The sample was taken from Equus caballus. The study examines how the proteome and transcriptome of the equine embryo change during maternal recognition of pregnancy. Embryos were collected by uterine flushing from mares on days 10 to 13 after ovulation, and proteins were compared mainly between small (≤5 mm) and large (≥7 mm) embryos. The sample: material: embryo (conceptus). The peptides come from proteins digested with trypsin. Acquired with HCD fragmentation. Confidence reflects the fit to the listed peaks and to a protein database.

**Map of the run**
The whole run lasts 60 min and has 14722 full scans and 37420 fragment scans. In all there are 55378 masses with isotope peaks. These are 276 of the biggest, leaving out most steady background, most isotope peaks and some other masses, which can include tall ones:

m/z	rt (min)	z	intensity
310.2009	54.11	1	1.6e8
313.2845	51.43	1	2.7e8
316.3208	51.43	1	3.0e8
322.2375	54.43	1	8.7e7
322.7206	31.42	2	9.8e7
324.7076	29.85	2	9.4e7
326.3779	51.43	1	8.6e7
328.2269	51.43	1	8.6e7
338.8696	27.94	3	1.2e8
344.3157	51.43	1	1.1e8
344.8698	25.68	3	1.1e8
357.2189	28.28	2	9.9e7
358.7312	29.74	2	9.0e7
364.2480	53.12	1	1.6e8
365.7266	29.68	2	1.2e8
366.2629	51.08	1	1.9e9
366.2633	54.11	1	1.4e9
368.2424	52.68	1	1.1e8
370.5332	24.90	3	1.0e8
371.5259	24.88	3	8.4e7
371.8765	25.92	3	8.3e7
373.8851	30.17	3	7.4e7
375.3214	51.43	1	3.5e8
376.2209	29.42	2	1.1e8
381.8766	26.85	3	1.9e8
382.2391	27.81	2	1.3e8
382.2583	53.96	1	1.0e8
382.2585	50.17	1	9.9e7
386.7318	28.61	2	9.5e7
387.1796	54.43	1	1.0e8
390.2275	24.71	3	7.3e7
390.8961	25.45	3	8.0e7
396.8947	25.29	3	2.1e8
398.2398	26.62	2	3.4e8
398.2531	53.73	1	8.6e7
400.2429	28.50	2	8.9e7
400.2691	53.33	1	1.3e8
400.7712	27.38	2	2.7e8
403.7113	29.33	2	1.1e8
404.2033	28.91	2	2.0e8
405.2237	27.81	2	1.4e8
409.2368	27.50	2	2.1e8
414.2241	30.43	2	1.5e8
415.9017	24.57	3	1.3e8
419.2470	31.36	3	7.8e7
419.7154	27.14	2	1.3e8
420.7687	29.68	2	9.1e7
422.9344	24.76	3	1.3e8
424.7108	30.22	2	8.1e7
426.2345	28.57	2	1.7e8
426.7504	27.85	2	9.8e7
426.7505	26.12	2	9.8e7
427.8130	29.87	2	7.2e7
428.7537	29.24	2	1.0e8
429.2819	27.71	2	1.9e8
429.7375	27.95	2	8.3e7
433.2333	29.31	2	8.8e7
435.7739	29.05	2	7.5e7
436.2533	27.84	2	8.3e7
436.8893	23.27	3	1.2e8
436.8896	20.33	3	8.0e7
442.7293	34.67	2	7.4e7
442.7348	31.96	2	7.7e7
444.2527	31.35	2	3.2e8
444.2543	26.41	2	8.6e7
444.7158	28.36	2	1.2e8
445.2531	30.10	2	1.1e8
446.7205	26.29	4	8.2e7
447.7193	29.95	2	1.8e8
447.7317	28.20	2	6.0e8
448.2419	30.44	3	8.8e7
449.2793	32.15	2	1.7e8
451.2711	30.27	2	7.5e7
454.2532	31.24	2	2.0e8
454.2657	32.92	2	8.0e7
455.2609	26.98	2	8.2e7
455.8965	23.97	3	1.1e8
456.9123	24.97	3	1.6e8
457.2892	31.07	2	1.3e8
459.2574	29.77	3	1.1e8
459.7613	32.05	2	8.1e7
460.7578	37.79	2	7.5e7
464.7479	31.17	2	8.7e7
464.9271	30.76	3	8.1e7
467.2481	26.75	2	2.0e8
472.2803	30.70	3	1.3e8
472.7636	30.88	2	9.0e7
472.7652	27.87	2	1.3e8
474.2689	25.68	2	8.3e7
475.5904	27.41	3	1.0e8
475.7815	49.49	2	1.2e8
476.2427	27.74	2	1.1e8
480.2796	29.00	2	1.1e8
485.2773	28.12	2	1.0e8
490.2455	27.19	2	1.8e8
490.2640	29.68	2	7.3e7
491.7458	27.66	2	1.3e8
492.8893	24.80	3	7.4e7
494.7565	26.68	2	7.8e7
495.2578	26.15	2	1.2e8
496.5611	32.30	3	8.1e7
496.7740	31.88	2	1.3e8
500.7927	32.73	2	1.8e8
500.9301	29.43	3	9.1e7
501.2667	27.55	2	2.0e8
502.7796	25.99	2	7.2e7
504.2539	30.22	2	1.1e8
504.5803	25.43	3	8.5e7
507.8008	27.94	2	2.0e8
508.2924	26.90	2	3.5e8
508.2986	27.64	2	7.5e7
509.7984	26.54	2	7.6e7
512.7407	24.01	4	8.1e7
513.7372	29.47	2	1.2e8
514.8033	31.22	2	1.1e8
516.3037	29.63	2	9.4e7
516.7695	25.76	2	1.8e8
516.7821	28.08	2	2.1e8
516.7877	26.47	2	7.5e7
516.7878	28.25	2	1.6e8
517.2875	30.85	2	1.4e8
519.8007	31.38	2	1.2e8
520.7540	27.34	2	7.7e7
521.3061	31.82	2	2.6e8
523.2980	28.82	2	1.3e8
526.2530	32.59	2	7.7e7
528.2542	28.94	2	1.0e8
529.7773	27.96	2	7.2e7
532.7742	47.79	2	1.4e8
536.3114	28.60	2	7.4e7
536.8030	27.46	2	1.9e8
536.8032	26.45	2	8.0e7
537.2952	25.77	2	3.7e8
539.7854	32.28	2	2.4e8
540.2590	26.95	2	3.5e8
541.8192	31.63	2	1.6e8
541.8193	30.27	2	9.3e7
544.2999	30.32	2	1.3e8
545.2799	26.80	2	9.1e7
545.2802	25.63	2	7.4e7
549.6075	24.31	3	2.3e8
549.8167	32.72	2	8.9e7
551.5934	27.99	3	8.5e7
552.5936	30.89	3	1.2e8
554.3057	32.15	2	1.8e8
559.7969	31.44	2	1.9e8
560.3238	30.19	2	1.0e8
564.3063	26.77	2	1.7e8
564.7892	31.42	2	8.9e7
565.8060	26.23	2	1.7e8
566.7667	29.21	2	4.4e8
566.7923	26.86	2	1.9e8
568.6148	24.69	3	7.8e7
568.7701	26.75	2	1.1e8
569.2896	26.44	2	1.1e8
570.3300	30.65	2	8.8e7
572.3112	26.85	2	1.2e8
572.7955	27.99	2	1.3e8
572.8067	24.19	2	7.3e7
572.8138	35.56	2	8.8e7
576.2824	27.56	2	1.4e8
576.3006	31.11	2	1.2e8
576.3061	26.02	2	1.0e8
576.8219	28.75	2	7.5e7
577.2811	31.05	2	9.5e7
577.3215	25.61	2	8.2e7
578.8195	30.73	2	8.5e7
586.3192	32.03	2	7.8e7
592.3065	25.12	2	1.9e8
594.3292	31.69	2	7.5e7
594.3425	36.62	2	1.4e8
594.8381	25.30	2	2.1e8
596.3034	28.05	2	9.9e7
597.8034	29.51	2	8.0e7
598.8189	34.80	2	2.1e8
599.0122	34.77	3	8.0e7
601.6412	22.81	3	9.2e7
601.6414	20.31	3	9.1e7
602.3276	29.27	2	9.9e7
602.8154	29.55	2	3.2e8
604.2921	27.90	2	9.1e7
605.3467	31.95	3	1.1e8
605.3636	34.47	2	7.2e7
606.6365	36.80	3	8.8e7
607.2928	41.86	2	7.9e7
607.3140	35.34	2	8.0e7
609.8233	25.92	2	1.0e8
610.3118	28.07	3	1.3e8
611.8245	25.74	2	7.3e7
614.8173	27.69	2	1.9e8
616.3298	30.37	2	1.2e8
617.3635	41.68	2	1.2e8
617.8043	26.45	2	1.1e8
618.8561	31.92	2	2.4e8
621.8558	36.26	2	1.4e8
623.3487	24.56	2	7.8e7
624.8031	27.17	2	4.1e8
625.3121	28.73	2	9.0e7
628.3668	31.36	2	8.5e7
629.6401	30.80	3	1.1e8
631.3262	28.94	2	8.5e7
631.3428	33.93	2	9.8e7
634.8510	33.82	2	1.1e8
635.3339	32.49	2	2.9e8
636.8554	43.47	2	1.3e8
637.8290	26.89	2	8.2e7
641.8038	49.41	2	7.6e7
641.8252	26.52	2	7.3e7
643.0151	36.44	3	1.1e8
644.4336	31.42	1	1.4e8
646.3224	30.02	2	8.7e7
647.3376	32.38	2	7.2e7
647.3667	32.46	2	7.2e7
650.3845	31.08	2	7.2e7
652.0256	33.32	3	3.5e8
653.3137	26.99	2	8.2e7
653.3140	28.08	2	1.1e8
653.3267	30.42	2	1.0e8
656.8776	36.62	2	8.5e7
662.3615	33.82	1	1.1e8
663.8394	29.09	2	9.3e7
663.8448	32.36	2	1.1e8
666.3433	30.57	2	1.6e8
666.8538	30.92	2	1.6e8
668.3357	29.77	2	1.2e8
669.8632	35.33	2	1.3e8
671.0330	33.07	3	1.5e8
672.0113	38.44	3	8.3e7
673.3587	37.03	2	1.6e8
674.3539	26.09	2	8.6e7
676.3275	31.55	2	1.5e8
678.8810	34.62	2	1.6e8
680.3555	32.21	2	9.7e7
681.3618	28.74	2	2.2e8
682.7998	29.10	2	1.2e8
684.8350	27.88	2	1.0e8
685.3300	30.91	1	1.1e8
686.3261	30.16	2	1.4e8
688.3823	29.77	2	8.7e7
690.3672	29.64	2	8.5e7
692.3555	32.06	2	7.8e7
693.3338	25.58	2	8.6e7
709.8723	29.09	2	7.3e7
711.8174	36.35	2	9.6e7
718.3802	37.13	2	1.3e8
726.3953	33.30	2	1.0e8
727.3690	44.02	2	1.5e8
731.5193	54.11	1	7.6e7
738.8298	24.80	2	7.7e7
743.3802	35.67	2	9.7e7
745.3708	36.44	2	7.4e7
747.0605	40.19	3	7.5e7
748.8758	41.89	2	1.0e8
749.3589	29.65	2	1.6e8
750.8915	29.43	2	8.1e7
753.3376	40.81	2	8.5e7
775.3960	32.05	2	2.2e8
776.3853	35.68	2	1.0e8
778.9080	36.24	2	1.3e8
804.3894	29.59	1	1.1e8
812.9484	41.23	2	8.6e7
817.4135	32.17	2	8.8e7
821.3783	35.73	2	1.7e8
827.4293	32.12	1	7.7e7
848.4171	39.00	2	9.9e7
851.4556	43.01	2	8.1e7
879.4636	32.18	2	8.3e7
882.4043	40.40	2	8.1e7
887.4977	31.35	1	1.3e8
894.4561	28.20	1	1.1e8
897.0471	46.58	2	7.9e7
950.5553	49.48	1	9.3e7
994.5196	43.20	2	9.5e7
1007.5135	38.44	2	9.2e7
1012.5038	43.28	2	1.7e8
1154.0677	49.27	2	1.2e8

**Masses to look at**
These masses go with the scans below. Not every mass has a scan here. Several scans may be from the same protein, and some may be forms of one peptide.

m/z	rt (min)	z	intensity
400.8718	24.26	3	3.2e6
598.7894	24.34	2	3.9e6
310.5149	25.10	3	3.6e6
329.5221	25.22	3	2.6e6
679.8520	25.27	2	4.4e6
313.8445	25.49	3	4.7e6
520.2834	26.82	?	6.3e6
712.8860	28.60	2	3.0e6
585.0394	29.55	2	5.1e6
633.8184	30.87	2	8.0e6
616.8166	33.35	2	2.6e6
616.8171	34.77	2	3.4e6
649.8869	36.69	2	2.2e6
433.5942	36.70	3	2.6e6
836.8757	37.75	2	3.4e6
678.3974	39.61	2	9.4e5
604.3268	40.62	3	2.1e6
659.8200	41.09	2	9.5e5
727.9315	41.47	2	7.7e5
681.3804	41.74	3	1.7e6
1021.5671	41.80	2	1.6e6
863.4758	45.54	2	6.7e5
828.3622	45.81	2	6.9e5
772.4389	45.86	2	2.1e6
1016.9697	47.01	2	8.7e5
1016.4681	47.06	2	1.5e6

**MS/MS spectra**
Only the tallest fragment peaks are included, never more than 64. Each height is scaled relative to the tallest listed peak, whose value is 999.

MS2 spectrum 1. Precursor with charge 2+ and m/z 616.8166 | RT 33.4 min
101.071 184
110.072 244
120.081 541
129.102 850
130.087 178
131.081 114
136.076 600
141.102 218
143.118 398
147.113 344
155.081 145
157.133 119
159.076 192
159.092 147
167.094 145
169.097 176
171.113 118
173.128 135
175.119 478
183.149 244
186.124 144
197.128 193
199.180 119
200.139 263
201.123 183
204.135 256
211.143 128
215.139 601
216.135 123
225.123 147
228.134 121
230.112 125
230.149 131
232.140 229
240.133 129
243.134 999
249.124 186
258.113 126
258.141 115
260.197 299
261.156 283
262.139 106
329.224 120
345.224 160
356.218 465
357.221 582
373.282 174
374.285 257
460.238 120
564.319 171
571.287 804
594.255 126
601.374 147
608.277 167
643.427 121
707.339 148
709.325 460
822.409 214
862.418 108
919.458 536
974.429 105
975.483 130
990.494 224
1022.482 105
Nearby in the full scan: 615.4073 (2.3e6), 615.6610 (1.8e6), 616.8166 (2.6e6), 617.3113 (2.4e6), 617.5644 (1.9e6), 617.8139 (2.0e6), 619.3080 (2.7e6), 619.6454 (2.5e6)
Assigned peaks:
175.119: y1 +R
608.277: y4 +FND[Carbamidomethyl]
709.325: y5 +T
822.409: y6 +L
919.458: y7 +P
460.238: y7++
990.494: y8 +A
243.134: b2 +LE
225.123: b2-H2O
215.139: a2
120.081: imm(F)
Candidate: LEAPLTFND[Carbamidomethyl]R
Chance of being right: 70%
Runners-up: other (prob. 30%)
Protein: Transmembrane serine protease 2 (TMPRSS2, A0A9L0T1K7), if the peptide is right

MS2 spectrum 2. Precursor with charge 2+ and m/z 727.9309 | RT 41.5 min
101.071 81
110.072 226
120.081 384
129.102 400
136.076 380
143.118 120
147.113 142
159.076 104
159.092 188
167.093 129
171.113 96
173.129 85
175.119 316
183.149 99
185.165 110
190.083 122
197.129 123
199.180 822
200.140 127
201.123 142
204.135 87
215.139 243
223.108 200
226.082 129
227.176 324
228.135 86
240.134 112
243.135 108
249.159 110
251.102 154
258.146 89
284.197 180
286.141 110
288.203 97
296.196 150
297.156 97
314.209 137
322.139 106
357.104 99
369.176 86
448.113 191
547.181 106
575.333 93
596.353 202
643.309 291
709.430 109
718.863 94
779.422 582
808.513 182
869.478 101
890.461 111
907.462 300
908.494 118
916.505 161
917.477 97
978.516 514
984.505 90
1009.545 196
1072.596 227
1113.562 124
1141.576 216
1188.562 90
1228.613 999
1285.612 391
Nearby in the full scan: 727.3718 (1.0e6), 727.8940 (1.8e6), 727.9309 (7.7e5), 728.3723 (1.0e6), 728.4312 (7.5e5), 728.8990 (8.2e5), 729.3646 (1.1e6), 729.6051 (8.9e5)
Assigned peaks:
147.113: y1 +K
916.505: y8
1072.596: y10 +GV
171.113: b2 +LG
284.197: b3 +L
129.102: y1-H2O
143.118: a2
Candidate: LGLVGVNLTLD[Carbamidomethyl]GVK
Chance of being right: 35%
Runners-up: other (prob. 65%)
Protein: ATP-citrate synthase (ACLY, A0A3Q2HPV4), if the peptide is right

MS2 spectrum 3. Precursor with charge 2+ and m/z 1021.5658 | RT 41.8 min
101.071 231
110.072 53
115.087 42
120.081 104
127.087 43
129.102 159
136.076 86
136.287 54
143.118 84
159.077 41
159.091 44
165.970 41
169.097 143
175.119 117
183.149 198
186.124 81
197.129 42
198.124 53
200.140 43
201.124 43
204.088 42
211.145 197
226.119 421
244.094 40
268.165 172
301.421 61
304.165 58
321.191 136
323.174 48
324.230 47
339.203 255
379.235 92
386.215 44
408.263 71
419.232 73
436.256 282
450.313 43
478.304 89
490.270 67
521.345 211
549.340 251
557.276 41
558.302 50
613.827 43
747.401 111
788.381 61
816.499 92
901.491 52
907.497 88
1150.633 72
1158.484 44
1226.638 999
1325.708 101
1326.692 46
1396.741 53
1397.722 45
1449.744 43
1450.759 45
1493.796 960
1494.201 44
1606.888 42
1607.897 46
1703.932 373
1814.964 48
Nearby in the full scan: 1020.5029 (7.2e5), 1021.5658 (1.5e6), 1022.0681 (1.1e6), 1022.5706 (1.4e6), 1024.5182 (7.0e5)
Assigned peaks:
175.119: y1 +R
386.215: y3 +PN
558.302: y5 +AT
1226.638: y11
613.827: y11++
1325.708: y12 +V
1396.741: y13 +A
1493.796: y14 +P
747.401: y14++
1606.888: y15 +L
1703.932: y16 +P
211.145: b2 +LP
339.203: b3 +Q
436.256: b4 +P
549.340: b5 +L
816.499: b8 +PAV
1814.964: y17-NH3
907.497: y17-H2O++
321.191: b3-H2O
419.232: b4-NH3
183.149: a2
408.263: a4
521.345: a5
169.097: PA internal
197.129: VP internal
198.124: PQ-CO internal
226.119: PQ internal
268.165: PAV internal
323.174: PQP internal
379.235: PLPA internal
478.304: PLPAV internal
101.071: imm(Q)
1607.897: y15 13C
Candidate: LPQPLPAVPEVLTEATPNR
Chance of being right: 99%
Protein: Alpha-N-acetylglucosaminidase (NAGLU, F6V812)

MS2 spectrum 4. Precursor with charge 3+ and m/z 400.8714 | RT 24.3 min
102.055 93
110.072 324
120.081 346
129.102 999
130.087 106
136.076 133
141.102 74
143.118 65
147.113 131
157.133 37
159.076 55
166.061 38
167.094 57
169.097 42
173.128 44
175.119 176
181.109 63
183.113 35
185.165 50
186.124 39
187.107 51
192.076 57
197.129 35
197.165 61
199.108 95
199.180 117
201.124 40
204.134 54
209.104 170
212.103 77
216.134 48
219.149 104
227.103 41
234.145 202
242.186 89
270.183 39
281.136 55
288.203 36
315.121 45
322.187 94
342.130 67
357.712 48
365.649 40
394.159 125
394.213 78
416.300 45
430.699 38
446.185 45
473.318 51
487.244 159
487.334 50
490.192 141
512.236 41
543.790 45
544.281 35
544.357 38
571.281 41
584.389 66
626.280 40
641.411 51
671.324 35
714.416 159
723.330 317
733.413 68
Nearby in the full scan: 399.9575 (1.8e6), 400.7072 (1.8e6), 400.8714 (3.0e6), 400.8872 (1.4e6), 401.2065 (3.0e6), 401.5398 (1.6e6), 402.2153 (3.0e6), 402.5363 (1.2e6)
Assigned peaks:
147.113: y1 +K
234.145: y2 +S
512.236: y4 +YD
626.280: y5 +N
723.330: y6 +P
430.699: y7++ +H
270.183: b2 +[Carbamidomethyl]-VI
130.087: y1-NH3
216.134: y2-H2O
129.102: a1
242.186: a2
181.109: AH-CO internal
209.104: AH internal
212.103: PN internal
322.187: IAH internal
490.192: PNYD internal
110.072: imm(H)
136.076: imm(Y)
Candidate: [Carbamidomethyl]-VIAHPNYDSK
Chance of being right: 70%
Runners-up: other (prob. 30%)
Protein: Transmembrane serine protease 2 (TMPRSS2, A0A9L0T1K7), if the peptide is right

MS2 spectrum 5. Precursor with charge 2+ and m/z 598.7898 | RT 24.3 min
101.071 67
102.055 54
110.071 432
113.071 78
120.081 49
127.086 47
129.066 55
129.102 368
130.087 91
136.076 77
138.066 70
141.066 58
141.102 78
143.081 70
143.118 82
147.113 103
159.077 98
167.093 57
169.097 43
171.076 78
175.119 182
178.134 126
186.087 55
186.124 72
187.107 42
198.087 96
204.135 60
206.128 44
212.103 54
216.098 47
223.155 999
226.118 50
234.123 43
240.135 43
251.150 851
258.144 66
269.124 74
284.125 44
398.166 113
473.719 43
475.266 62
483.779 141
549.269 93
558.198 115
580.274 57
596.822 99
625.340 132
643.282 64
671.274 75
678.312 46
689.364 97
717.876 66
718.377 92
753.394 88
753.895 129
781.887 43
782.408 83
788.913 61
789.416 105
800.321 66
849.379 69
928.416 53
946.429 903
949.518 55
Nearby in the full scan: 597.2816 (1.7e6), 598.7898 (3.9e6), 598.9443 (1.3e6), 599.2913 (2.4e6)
Assigned peaks:
147.113: y1 +K
549.269: y4 +C[Carbamidomethyl]IE
678.312: y5 +E
849.379: y7 +GN
946.429: y8 +P
473.719: y8++
251.150: b2 +HL
129.102: y1-H2O
130.087: y1-NH3
258.144: y2-H2O
928.416: y8-H2O
223.155: a2
269.124: PGN internal
398.166: PGNE internal
558.198: PGNEC[Carbamidomethyl] internal
102.055: imm(E)
110.071: imm(H)
Candidate: HLPGNEC[Carbamidomethyl]IEK
Chance of being right: 99%
Protein: Arginine--tRNA ligase, cytoplasmic (RARS1, A0A9L0SLE7)

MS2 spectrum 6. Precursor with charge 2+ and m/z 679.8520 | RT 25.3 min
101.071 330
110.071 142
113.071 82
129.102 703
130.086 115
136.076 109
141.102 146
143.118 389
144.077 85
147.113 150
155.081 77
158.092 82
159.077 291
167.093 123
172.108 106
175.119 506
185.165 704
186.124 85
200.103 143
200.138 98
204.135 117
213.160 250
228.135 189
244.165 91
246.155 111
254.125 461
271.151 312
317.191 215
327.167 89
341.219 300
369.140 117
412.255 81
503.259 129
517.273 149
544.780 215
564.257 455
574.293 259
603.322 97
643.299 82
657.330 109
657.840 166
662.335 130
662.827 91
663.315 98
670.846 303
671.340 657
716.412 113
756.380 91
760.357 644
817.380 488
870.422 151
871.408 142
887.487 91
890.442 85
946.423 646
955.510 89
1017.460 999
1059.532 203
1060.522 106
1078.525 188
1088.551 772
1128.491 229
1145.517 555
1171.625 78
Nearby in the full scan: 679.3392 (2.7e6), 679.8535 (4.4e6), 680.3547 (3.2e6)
Assigned peaks: none made
Candidate: not identified

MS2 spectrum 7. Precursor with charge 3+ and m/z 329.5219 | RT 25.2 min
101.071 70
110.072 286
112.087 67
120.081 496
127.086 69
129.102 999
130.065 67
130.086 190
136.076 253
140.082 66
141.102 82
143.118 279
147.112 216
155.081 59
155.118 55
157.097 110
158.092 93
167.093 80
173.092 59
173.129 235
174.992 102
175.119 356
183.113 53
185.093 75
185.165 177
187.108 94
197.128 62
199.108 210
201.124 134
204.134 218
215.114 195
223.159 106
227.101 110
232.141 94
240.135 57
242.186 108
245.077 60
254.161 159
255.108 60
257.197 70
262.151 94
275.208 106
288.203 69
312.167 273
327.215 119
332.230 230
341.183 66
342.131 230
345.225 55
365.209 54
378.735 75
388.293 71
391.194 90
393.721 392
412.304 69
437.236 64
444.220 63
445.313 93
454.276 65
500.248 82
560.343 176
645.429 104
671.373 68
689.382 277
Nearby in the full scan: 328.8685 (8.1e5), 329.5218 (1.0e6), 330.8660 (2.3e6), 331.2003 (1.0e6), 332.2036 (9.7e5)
Assigned peaks:
147.112: y1 +K
275.208: y2 +K
388.293: y3 +I
560.343: y4 +D[Carbamidomethyl]
689.382: y5 +E
393.721: y6++ +P
437.236: y7++ +S
201.124: b2 +LS
129.102: y1-H2O
130.086: y1-NH3
257.197: y2-H2O
671.373: y5-H2O
183.113: b2-H2O
173.129: a2
Candidate: LSPED[Carbamidomethyl]IKK
Chance of being right: 45%
Runners-up: LSPEDIK[Carbamidomethyl]K (prob. 25%); other (prob. 30%)
Protein: ATP-citrate synthase (ACLY, A0A3Q2HPV4), if the peptide is right

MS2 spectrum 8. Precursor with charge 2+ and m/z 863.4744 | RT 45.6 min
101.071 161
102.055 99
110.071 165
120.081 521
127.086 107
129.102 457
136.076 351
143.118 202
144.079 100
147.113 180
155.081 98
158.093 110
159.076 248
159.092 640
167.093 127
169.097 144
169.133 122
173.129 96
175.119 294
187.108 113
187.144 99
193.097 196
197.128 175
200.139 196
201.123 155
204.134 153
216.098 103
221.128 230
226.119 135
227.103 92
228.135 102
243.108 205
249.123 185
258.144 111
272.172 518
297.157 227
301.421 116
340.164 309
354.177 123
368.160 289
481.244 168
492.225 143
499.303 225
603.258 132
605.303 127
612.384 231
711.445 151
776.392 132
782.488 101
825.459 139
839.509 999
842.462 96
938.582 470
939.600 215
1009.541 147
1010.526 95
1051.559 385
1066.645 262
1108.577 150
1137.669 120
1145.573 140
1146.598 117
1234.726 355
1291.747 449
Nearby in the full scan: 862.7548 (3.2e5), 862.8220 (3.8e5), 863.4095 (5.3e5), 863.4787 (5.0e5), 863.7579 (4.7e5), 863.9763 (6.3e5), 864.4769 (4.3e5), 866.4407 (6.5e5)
Assigned peaks:
175.119: y1 +R
272.172: y2 +P
499.303: y5 +GAV
612.384: y6 +L
711.445: y7 +V
782.488: y8 +A
839.509: y9 +G
938.582: y10 +V
1066.645: y11 +Q
1137.669: y12 +A
1234.726: y13 +P
1291.747: y14 +G
249.123: b2 +TF
492.225: b4 +WG
158.093: y1-NH3
221.128: a2
127.086: GP-CO internal
155.081: GP internal
169.097: PA internal
169.133: VP-CO internal
197.128: VP internal
200.139: QV-CO internal
226.119: GPA internal
228.135: QV internal
297.157: PAQ internal
354.177: GPAQ internal
101.071: imm(Q)
120.081: imm(F)
159.092: imm(W)
Candidate: TFWGPAQVGAVLGAVPR
Chance of being right: 99%
Protein: Alpha-N-acetylglucosaminidase (NAGLU, F6V812)

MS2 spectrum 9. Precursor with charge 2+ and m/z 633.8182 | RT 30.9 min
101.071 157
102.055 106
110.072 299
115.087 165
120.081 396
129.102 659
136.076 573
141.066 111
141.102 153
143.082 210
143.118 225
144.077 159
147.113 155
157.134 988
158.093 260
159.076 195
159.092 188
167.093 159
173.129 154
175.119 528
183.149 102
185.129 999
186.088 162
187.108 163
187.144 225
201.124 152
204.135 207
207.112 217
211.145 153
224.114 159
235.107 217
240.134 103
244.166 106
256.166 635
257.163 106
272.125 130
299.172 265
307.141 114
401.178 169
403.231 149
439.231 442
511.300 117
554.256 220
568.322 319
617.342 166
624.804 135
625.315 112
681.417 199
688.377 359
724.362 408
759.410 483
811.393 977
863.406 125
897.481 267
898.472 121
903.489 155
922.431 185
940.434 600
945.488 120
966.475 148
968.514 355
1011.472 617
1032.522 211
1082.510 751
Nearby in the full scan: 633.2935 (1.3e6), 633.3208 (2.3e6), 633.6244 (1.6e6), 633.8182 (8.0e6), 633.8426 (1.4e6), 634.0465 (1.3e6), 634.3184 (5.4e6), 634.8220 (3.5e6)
Assigned peaks:
175.119: y1 +R
439.231: y3 +TY
554.256: y4 +D
724.362: y6 +GL
811.393: y7 +S
940.434: y8 +E
1011.472: y9 +A
1082.510: y10 +A
185.129: b2 +AL
256.166: b3 +A
158.093: y1-NH3
922.431: y8-H2O
157.134: a2
115.087: AA-CO internal
143.082: AA internal
272.125: AAE internal
102.055: imm(E)
136.076: imm(Y)
Candidate: ALAAESGLDTYR
Chance of being right: 99%
Protein: Alpha-N-acetylglucosaminidase (NAGLU, F6V812)

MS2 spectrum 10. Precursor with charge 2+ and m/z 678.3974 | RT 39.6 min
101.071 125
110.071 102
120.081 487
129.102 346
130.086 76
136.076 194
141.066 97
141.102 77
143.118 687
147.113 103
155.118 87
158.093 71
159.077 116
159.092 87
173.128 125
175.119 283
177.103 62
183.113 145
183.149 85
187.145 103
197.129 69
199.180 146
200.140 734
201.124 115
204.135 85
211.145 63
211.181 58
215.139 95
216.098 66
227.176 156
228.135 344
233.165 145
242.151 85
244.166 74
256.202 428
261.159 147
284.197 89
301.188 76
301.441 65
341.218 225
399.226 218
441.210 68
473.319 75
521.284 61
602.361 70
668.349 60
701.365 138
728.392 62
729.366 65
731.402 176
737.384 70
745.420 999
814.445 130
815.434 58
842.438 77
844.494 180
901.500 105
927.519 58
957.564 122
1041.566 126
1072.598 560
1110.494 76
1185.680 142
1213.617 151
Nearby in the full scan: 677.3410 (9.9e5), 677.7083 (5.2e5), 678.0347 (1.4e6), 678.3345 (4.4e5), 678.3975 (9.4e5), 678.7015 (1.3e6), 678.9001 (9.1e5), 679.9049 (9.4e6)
Assigned peaks:
175.119: y1 +R
473.319: y4 +GLK
602.361: y5 +E
731.402: y6 +E
844.494: y7 +L
957.564: y8 +L
1072.598: y9 +D
1185.680: y10 +I
284.197: b2 +[Carbamidomethyl]-LI
399.226: b3 +D
158.093: y1-NH3
143.118: a1
256.202: a2
Candidate: [Carbamidomethyl]-LIDLLEEGLKR
Chance of being right: 80%
Runners-up: other (prob. 20%)
Protein: Arginine--tRNA ligase, cytoplasmic (RARS1, A0A9L0SLE7), if the peptide is right

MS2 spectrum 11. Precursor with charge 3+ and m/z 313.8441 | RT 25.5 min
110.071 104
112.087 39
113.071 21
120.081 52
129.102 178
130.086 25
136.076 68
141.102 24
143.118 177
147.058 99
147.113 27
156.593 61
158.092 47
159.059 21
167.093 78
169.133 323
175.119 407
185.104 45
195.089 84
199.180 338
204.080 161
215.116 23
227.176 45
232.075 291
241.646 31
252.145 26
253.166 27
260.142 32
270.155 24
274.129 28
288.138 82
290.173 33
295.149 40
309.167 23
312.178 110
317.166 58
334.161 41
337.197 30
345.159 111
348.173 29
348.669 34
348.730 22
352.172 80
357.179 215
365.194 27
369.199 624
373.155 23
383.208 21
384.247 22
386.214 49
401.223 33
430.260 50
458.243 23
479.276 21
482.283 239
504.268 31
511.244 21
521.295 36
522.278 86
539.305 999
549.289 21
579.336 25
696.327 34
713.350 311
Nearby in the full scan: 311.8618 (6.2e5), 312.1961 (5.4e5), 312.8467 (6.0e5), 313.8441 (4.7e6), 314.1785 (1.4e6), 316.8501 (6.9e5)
Assigned peaks: none made
Candidate: no peptide assigned

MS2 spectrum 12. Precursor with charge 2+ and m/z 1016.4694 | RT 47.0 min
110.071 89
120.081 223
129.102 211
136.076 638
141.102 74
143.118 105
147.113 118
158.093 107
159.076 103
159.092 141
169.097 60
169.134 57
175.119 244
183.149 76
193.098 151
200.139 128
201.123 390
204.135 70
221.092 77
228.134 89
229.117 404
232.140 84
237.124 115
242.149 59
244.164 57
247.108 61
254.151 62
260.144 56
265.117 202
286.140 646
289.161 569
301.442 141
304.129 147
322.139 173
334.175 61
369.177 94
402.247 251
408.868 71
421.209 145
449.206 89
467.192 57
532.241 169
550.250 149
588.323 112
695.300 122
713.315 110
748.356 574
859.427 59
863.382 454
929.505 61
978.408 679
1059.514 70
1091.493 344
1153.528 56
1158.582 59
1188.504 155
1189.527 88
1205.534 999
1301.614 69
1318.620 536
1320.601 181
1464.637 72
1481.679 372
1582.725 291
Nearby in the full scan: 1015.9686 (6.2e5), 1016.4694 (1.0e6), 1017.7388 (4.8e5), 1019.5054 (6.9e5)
Assigned peaks:
175.119: y1 +R
232.140: y2 +G
289.161: y3 +G
402.247: y4 +I
588.323: y5 +W
748.356: y6 +C[Carbamidomethyl]
863.382: y7 +D
978.408: y8 +D
1091.493: y9 +I
1205.534: y10 +N
1318.620: y11 +L
1481.679: y12 +Y
1582.725: y13 +T
229.117: b2 +DL
286.140: b3 +G
449.206: b4 +Y
550.250: b5 +T
713.315: b6 +Y
158.093: y1-NH3
1188.504: y10-NH3
532.241: b5-H2O
695.300: b6-H2O
201.123: a2
421.209: a4
193.098: GY-CO internal
200.139: LN-CO internal
221.092: GY internal
228.134: LN internal
237.124: YT-CO internal
247.108: YT-H2O internal
265.117: YT internal
304.129: GYT-H2O internal
322.139: GYT internal
334.175: LGY internal
136.076: imm(Y)
159.092: imm(W)
Candidate: DLGYTYLNIDDC[Carbamidomethyl]WIGGR selected as M+1
Chance of being right: 99%
Protein: Alpha-galactosidase (NAGA, A0A3Q2HXM5)

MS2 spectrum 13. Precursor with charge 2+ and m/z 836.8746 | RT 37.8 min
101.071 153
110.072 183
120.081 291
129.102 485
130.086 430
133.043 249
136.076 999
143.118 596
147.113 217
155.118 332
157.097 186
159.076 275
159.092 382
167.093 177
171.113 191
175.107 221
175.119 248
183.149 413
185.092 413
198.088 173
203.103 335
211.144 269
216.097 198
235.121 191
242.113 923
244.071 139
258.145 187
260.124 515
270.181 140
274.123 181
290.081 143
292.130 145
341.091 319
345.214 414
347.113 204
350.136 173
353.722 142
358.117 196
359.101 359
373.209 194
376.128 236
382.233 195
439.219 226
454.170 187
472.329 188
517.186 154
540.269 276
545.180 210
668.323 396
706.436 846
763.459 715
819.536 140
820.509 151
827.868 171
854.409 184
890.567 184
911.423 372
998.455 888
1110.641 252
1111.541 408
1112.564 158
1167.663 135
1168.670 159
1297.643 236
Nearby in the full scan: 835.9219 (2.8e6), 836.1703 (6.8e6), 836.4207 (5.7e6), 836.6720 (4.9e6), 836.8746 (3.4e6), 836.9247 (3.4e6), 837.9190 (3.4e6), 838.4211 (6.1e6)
Assigned peaks:
147.113: y1 +K
439.219: y3 +YE
540.269: y4 +T
668.323: y6 +GA
854.409: y7 +W
911.423: y8 +G
998.455: y9 +S
1111.541: y10 +I
216.097: b2 +QS
376.128: b3 +C[Carbamidomethyl]
129.102: y1-H2O
130.086: y1-NH3
258.145: y2-H2O
198.088: b2-H2O
358.117: b3-H2O
359.101: b3-NH3
545.180: b4-NH3
101.071: a1
827.868: precursor-H2O++
133.043: imm(C(cam))
136.076: imm(Y)
159.092: imm(W)
Candidate: QSC[Carbamidomethyl]WISGWGATYEK
Chance of being right: 99%
Protein: Transmembrane serine protease 2 (TMPRSS2, A0A9L0T1K7)

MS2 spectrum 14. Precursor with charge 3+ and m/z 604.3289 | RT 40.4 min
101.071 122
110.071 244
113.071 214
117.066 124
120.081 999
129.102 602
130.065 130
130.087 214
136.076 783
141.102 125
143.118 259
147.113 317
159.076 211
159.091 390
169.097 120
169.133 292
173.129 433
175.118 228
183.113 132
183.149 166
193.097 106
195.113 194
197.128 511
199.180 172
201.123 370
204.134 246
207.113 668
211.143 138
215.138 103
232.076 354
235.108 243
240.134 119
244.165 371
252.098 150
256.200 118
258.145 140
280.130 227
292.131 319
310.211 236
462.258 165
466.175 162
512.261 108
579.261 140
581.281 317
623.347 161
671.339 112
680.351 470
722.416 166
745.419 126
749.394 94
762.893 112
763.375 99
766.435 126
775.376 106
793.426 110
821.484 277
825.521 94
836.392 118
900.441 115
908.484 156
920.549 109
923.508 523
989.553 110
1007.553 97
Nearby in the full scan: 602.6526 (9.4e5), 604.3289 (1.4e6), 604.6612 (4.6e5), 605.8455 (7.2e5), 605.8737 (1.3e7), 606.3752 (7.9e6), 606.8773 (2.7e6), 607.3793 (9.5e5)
Assigned peaks: none made
Candidate: unknown

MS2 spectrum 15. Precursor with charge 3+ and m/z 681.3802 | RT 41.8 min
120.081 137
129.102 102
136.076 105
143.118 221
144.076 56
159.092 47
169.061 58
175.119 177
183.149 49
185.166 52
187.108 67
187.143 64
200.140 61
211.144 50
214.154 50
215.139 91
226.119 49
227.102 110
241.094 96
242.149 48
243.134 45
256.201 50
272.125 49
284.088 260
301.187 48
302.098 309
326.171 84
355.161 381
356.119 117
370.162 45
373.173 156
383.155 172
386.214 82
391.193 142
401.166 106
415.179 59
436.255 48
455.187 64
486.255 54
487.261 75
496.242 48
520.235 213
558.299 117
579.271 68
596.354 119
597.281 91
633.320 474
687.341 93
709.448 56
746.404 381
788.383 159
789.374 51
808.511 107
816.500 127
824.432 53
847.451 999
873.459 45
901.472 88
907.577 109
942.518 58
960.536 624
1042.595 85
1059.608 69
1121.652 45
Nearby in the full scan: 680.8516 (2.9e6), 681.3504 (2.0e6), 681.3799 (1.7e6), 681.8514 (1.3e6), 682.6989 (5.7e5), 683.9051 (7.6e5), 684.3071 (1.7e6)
Same neutral mass as scan 3, at another charge and at about the same time. Recurring here: scan 3's b2, b4, b8, y1, y3 and y5.
Assigned peaks:
175.119: y1 +R
386.214: y3 +PN
487.261: y4 +T
558.299: y5 +A
687.341: y6 +E
788.383: y7 +T
901.472: y8 +L
211.144: b2 +LP
436.255: b4 +QP
816.500: b8
1042.595: b10 +PE
183.149: a2
Candidate: LPQPLPAVPEVLTEATPNR
Chance of being right: 90%
Protein: Alpha-N-acetylglucosaminidase (NAGLU, F6V812)

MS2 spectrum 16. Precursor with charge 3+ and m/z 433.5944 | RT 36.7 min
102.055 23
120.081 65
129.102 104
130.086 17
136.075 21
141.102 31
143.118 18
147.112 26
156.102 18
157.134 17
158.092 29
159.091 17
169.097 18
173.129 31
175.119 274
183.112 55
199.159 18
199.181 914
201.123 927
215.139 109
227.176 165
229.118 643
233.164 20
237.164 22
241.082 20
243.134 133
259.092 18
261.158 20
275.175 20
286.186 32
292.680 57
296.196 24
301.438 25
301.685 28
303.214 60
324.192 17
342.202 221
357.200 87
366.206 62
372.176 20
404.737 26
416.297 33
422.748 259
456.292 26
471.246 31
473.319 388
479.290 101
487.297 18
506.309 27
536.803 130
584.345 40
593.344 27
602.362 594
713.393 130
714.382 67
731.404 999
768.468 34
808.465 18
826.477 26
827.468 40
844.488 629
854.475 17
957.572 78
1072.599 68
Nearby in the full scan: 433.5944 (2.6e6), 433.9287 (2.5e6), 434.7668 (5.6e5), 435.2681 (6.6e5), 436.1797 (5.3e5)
Assigned peaks:
175.119: y1 +R
303.214: y2 +K
416.297: y3 +L
473.319: y4 +G
237.164: y4++
602.362: y5 +E
301.685: y5++
731.404: y6 +E
366.206: y6++
844.488: y7 +L
422.748: y7++
957.572: y8 +L
479.290: y8++
1072.599: y9 +D
536.803: y9++
593.344: y10++ +I
227.176: b2 +LI
342.202: b3 +D
158.092: y1-NH3
286.186: y2-NH3
456.292: y4-NH3
584.345: y5-H2O
292.680: y5-H2O++
713.393: y6-H2O
714.382: y6-NH3
357.200: y6-H2O++
826.477: y7-H2O
827.468: y7-NH3
324.192: b3-H2O
199.181: a2
201.123: ID-CO internal
215.139: LE-CO internal
229.118: ID internal
241.082: EE-H2O internal
243.134: LE internal
259.092: EE internal
372.176: LEE internal
471.246: DLLE internal
102.055: imm(E)
Candidate: LIDLLEEGLKR
Chance of being right: 99%
Protein: Arginine--tRNA ligase, cytoplasmic (RARS1, A0A9L0SLE7)

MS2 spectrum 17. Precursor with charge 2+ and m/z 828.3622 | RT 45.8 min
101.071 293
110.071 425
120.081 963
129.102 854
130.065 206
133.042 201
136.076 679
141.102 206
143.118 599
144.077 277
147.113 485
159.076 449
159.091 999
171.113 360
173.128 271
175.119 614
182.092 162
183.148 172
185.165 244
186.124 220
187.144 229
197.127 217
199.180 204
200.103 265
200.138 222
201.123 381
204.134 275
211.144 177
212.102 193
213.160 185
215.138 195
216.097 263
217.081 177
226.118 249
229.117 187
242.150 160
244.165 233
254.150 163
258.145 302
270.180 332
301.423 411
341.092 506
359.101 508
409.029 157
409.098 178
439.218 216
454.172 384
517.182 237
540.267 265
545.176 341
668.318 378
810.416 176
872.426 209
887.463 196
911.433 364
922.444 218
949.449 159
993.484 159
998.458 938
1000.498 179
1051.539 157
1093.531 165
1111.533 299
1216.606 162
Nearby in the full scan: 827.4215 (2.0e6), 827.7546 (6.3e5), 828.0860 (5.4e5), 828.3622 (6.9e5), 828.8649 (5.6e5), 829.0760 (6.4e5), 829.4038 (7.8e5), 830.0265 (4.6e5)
Compared with scan 13, the neutral mass is about 17.02 Da lighter. The peaks in common include that scan's y1, y3, y4, y6, y8, y9 and y10. Moved by the same mass: that scan's b3 to 359.101.
Assigned peaks:
147.113: y1 +K
439.218: y3 +YE
540.267: y4 +T
668.318: y6 +GA
911.433: y8 +GW
998.458: y9 +S
1111.533: y10 +I
359.101: b3 +[Gln->pyro-Glu]-QSC[Carbamidomethyl]
545.176: b4 +W
129.102: y1-H2O
258.145: y2-H2O
1093.531: y10-H2O
341.092: b3-H2O
517.182: a4
101.071: imm(Q)
133.042: imm(C(cam))
136.076: imm(Y)
159.091: imm(W)
Candidate: [Gln->pyro-Glu]-QSC[Carbamidomethyl]WISGWGATYEK
Chance of being right: 99%
Protein: Transmembrane serine protease 2 (TMPRSS2, A0A9L0T1K7)

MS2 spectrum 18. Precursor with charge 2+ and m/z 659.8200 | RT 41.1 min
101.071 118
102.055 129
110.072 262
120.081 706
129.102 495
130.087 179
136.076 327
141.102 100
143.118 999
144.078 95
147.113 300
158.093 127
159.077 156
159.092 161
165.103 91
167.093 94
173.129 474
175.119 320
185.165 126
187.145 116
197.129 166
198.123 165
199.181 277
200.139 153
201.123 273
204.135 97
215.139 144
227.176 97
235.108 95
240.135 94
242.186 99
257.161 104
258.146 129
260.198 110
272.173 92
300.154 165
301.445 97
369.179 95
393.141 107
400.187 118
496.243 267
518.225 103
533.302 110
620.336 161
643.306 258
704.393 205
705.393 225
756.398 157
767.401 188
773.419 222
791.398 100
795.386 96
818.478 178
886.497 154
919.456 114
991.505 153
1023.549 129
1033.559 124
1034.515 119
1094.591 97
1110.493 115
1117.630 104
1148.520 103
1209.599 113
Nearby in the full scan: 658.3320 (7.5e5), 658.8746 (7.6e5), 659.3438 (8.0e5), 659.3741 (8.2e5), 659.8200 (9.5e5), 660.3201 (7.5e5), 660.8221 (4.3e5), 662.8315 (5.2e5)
Assigned peaks:
147.113: y1 +K
496.243: y4 +SFD
643.306: y5 +F
756.398: y6 +I
919.456: y7 +Y
1148.520: y9 +ND
400.187: b3 +[Carbamidomethyl]-LND
129.102: y1-H2O
130.087: y1-NH3
143.118: a1
257.161: a2
393.141: NDY internal
120.081: imm(F)
136.076: imm(Y)
Candidate: [Carbamidomethyl]-LNDYIFSFDK
Chance of being right: 90%
Protein: Arginine--tRNA ligase, cytoplasmic (RARS1, A0A9L0SLE7)

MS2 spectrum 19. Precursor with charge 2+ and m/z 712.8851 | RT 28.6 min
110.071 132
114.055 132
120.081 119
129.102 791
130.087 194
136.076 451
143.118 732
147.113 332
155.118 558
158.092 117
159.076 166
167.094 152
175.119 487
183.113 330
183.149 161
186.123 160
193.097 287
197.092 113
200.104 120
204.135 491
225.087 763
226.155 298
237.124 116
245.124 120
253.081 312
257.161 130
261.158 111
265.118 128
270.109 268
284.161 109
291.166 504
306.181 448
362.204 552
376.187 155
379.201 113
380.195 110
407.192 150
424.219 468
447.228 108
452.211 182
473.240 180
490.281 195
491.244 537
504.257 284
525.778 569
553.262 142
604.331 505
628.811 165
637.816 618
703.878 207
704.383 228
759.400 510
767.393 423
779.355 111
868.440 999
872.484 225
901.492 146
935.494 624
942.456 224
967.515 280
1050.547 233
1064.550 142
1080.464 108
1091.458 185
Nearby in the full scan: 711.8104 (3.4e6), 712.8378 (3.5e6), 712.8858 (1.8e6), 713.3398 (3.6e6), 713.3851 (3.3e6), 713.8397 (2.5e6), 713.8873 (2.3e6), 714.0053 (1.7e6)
Assigned peaks:
175.119: y1 +R
935.494: y9
490.281: b3 +[Carbamidomethyl]-LYR
901.492: b8
1064.550: b9 +Y
158.092: y1-NH3
245.124: y2-NH3
143.118: a1
306.181: a2
703.878: precursor-H2O++
136.076: imm(Y)
704.383: precursor-H2O++ 13C
Candidate: [Carbamidomethyl]-LYRPGSVAYVSR
Chance of being right: 25%
Runners-up: other (prob. 75%)
Protein: ATP-citrate synthase (ACLY, A0A3Q2HPV4), if the peptide is right

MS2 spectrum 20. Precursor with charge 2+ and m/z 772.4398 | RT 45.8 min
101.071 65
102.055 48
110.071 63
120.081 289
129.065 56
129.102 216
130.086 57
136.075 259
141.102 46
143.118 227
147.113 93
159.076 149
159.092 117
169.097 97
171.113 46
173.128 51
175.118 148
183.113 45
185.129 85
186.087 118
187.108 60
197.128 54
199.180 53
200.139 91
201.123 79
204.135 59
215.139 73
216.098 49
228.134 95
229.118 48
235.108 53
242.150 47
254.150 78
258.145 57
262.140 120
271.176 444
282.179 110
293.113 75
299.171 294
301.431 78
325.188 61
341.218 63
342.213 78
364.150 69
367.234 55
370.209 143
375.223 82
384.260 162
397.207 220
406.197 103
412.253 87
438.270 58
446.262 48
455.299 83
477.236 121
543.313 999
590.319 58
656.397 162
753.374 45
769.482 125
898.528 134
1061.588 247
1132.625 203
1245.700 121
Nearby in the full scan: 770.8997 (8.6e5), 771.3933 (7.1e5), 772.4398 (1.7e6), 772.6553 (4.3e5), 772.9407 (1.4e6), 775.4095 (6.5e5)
Assigned peaks:
147.113: y1 +K
262.140: y2 +D
375.223: y3 +L
446.262: y4 +A
543.313: y5 +P
656.397: y6 +L
769.482: y7 +L
898.528: y8 +E
1061.588: y9 +Y
1132.625: y10 +A
1245.700: y11 +L
129.065: b2 +AG
186.087: b3 +G
299.171: b4 +I
412.253: b5 +L
129.102: y1-H2O
130.086: y1-NH3
101.071: a2
271.176: a4
384.260: a5
141.102: PA-CO internal
143.118: GI-CO internal
169.097: PA internal
171.113: GI internal
185.129: LA internal
201.123: LD-CO internal
228.134: GGI internal
229.118: LD internal
235.108: AY internal
282.179: LPA internal
293.113: YE internal
341.218: GGIL internal
364.150: AYE internal
397.207: PALD internal
406.197: YEL internal
477.236: LAYE internal
102.055: imm(E)
136.075: imm(Y)
Candidate: AGGILAYELLPALDK
Chance of being right: 99%
Protein: Alpha-N-acetylglucosaminidase (NAGLU, F6V812)

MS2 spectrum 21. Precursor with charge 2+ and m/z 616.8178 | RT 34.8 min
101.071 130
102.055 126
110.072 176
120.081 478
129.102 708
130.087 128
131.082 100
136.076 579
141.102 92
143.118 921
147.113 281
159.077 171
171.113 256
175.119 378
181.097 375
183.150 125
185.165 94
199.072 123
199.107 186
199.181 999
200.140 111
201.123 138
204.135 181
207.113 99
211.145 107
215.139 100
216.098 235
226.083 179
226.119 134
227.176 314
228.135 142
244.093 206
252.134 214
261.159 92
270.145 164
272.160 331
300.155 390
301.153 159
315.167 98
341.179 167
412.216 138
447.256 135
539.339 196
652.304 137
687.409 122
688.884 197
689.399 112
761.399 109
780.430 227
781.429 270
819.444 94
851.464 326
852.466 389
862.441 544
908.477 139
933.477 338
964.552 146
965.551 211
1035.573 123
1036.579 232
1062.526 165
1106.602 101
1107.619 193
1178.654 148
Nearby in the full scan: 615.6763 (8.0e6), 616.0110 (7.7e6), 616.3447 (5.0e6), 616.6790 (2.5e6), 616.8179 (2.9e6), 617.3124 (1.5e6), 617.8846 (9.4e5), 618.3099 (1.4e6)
Assigned peaks:
175.119: y1 +R
652.304: y5
862.441: y7 +PL
933.477: y8 +A
1062.526: y9 +E
171.113: b1 +[Carbamidomethyl]-L
300.155: b2 +E
143.118: a1
272.160: a2
102.055: imm(E)
120.081: imm(F)
Candidate: [Carbamidomethyl]-LEAPLTFNDR
Chance of being right: 80%
Runners-up: other (prob. 20%)
Protein: Transmembrane serine protease 2 (TMPRSS2, A0A9L0T1K7), if the peptide is right

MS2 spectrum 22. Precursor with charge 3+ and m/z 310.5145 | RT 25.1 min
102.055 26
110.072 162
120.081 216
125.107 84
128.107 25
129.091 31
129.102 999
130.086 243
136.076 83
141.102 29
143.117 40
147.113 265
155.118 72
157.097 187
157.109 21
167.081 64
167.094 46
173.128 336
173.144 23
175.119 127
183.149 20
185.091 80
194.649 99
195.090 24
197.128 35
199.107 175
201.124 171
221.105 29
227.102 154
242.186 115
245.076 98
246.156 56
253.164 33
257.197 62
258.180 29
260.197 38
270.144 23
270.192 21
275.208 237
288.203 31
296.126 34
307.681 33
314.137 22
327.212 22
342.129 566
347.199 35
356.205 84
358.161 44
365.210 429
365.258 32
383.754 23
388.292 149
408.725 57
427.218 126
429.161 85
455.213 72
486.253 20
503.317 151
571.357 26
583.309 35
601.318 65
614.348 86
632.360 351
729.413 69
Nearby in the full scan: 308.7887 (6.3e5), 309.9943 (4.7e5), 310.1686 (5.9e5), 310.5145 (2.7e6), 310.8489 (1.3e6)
Assigned peaks:
147.113: y1 +K
275.208: y2 +K
388.292: y3 +I
194.649: y3++
503.317: y4 +D
632.360: y5 +E
729.413: y6 +P
365.210: y6++
408.725: y7++ +S
201.124: b2 +LS
427.218: b4 +PE
129.102: y1-H2O
130.086: y1-NH3
257.197: y2-H2O
258.180: y2-NH3
614.348: y5-H2O
307.681: y5-H2O++
356.205: y6-H2O++
173.128: a2
157.097: SP-CO internal
167.081: SP-H2O internal
185.091: SP internal
199.107: PE-CO internal
227.102: PE internal
242.186: IK internal
245.076: ED internal
296.126: SPE-H2O internal
314.137: SPE internal
342.129: PED internal
358.161: EDI internal
429.161: SPED internal
455.213: PEDI internal
486.253: EDIK internal
583.309: PEDIK internal
102.055: imm(E)
Candidate: LSPEDIKK
Chance of being right: 99%
Protein: ATP-citrate synthase (ACLY, A0A3Q2HPV4)

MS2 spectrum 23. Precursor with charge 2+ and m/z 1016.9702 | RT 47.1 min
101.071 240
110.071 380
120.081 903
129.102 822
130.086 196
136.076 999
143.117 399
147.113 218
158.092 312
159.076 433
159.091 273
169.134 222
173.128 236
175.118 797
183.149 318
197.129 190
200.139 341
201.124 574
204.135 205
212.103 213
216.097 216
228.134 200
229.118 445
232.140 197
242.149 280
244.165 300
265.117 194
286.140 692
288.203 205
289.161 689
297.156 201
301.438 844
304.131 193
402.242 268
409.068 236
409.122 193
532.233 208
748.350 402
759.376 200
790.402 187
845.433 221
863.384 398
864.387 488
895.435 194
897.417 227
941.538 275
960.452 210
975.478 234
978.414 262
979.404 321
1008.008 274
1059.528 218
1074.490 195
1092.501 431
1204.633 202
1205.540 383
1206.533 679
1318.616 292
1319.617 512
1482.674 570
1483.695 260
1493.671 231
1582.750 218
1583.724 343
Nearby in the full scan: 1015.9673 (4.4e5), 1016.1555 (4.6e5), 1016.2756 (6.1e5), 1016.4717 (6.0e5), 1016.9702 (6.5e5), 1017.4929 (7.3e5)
Assigned peaks:
175.118: y1 +R
232.140: y2 +G
289.161: y3 +G
402.242: y4 +I
748.350: y6 +C[Carbamidomethyl]W
863.384: y7 +D
978.414: y8 +D
1205.540: y10 +NI
1318.616: y11 +L
1582.750: y13 +TY
229.118: b2 +DL
286.140: b3 +G
158.092: y1-NH3
864.387: y14-H2O++
532.233: b5-H2O
201.124: a2
228.134: IGG internal
136.076: imm(Y)
159.091: imm(W)
1206.533: y10 13C
1319.617: y11 13C
Candidate: DLGYTYLNIDDC[Carbamidomethyl]WIGGR selected as M+2
Chance of being right: 80%
Runners-up: DLGYTYLN[Deamidated]IDDC[Carbamidomethyl]WIGGR selected as M+1 (prob. 15%)
Protein: Alpha-galactosidase (NAGA, A0A3Q2HXM5)

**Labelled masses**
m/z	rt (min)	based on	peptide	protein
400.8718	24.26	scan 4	[Carbamidomethyl]-VIAHPNYDSK (uncertain)	TMPRSS2, if the peptide is right
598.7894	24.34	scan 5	HLPGNEC[Carbamidomethyl]IEK	RARS1
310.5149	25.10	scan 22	LSPEDIKK	ACLY
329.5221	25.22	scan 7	LSPED[Carbamidomethyl]IKK (only a guess)	ACLY, if the peptide is right
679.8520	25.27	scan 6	unknown	-
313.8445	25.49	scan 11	unknown	-
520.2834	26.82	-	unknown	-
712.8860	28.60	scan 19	[Carbamidomethyl]-LYRPGSVAYVSR (only a guess)	ACLY, if the peptide is right
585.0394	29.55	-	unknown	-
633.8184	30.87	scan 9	ALAAESGLDTYR	NAGLU
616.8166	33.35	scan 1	LEAPLTFND[Carbamidomethyl]R (uncertain)	TMPRSS2, if the peptide is right
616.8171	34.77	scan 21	[Carbamidomethyl]-LEAPLTFNDR (uncertain)	TMPRSS2, if the peptide is right
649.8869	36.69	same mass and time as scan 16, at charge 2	LIDLLEEGLKR	RARS1
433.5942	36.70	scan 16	LIDLLEEGLKR	RARS1
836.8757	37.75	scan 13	QSC[Carbamidomethyl]WISGWGATYEK	TMPRSS2
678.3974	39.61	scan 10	[Carbamidomethyl]-LIDLLEEGLKR (uncertain)	RARS1, if the peptide is right
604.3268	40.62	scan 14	unknown	-
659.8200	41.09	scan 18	[Carbamidomethyl]-LNDYIFSFDK	RARS1
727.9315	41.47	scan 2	LGLVGVNLTLD[Carbamidomethyl]GVK (only a guess)	ACLY, if the peptide is right
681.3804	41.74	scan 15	LPQPLPAVPEVLTEATPNR	NAGLU
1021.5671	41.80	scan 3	LPQPLPAVPEVLTEATPNR	NAGLU
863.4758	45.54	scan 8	TFWGPAQVGAVLGAVPR	NAGLU
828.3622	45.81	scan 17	[Gln->pyro-Glu]-QSC[Carbamidomethyl]WISGWGATYEK	TMPRSS2
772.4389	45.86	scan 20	AGGILAYELLPALDK	NAGLU
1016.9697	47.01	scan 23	DLGYTYLNIDDC[Carbamidomethyl]WIGGR selected as M+2 (uncertain)	NAGA
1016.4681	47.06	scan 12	DLGYTYLNIDDC[Carbamidomethyl]WIGGR selected as M+1	NAGA

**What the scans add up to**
- Scans 3, 8, 9, 15 and 20: 4 peptides of Alpha-N-acetylglucosaminidase (NAGLU, F6V812). These scans cover residues 55-66, 111-129, 360-376 and 595-609 of its 751 residues.
- Scans 5, 16 and 18: 3 peptides of Arginine--tRNA ligase, cytoplasmic (RARS1, A0A9L0SLE7). These scans cover residues 150-159, 468-478 and 519-528 of its 666 residues. Scan 10 may belong here too.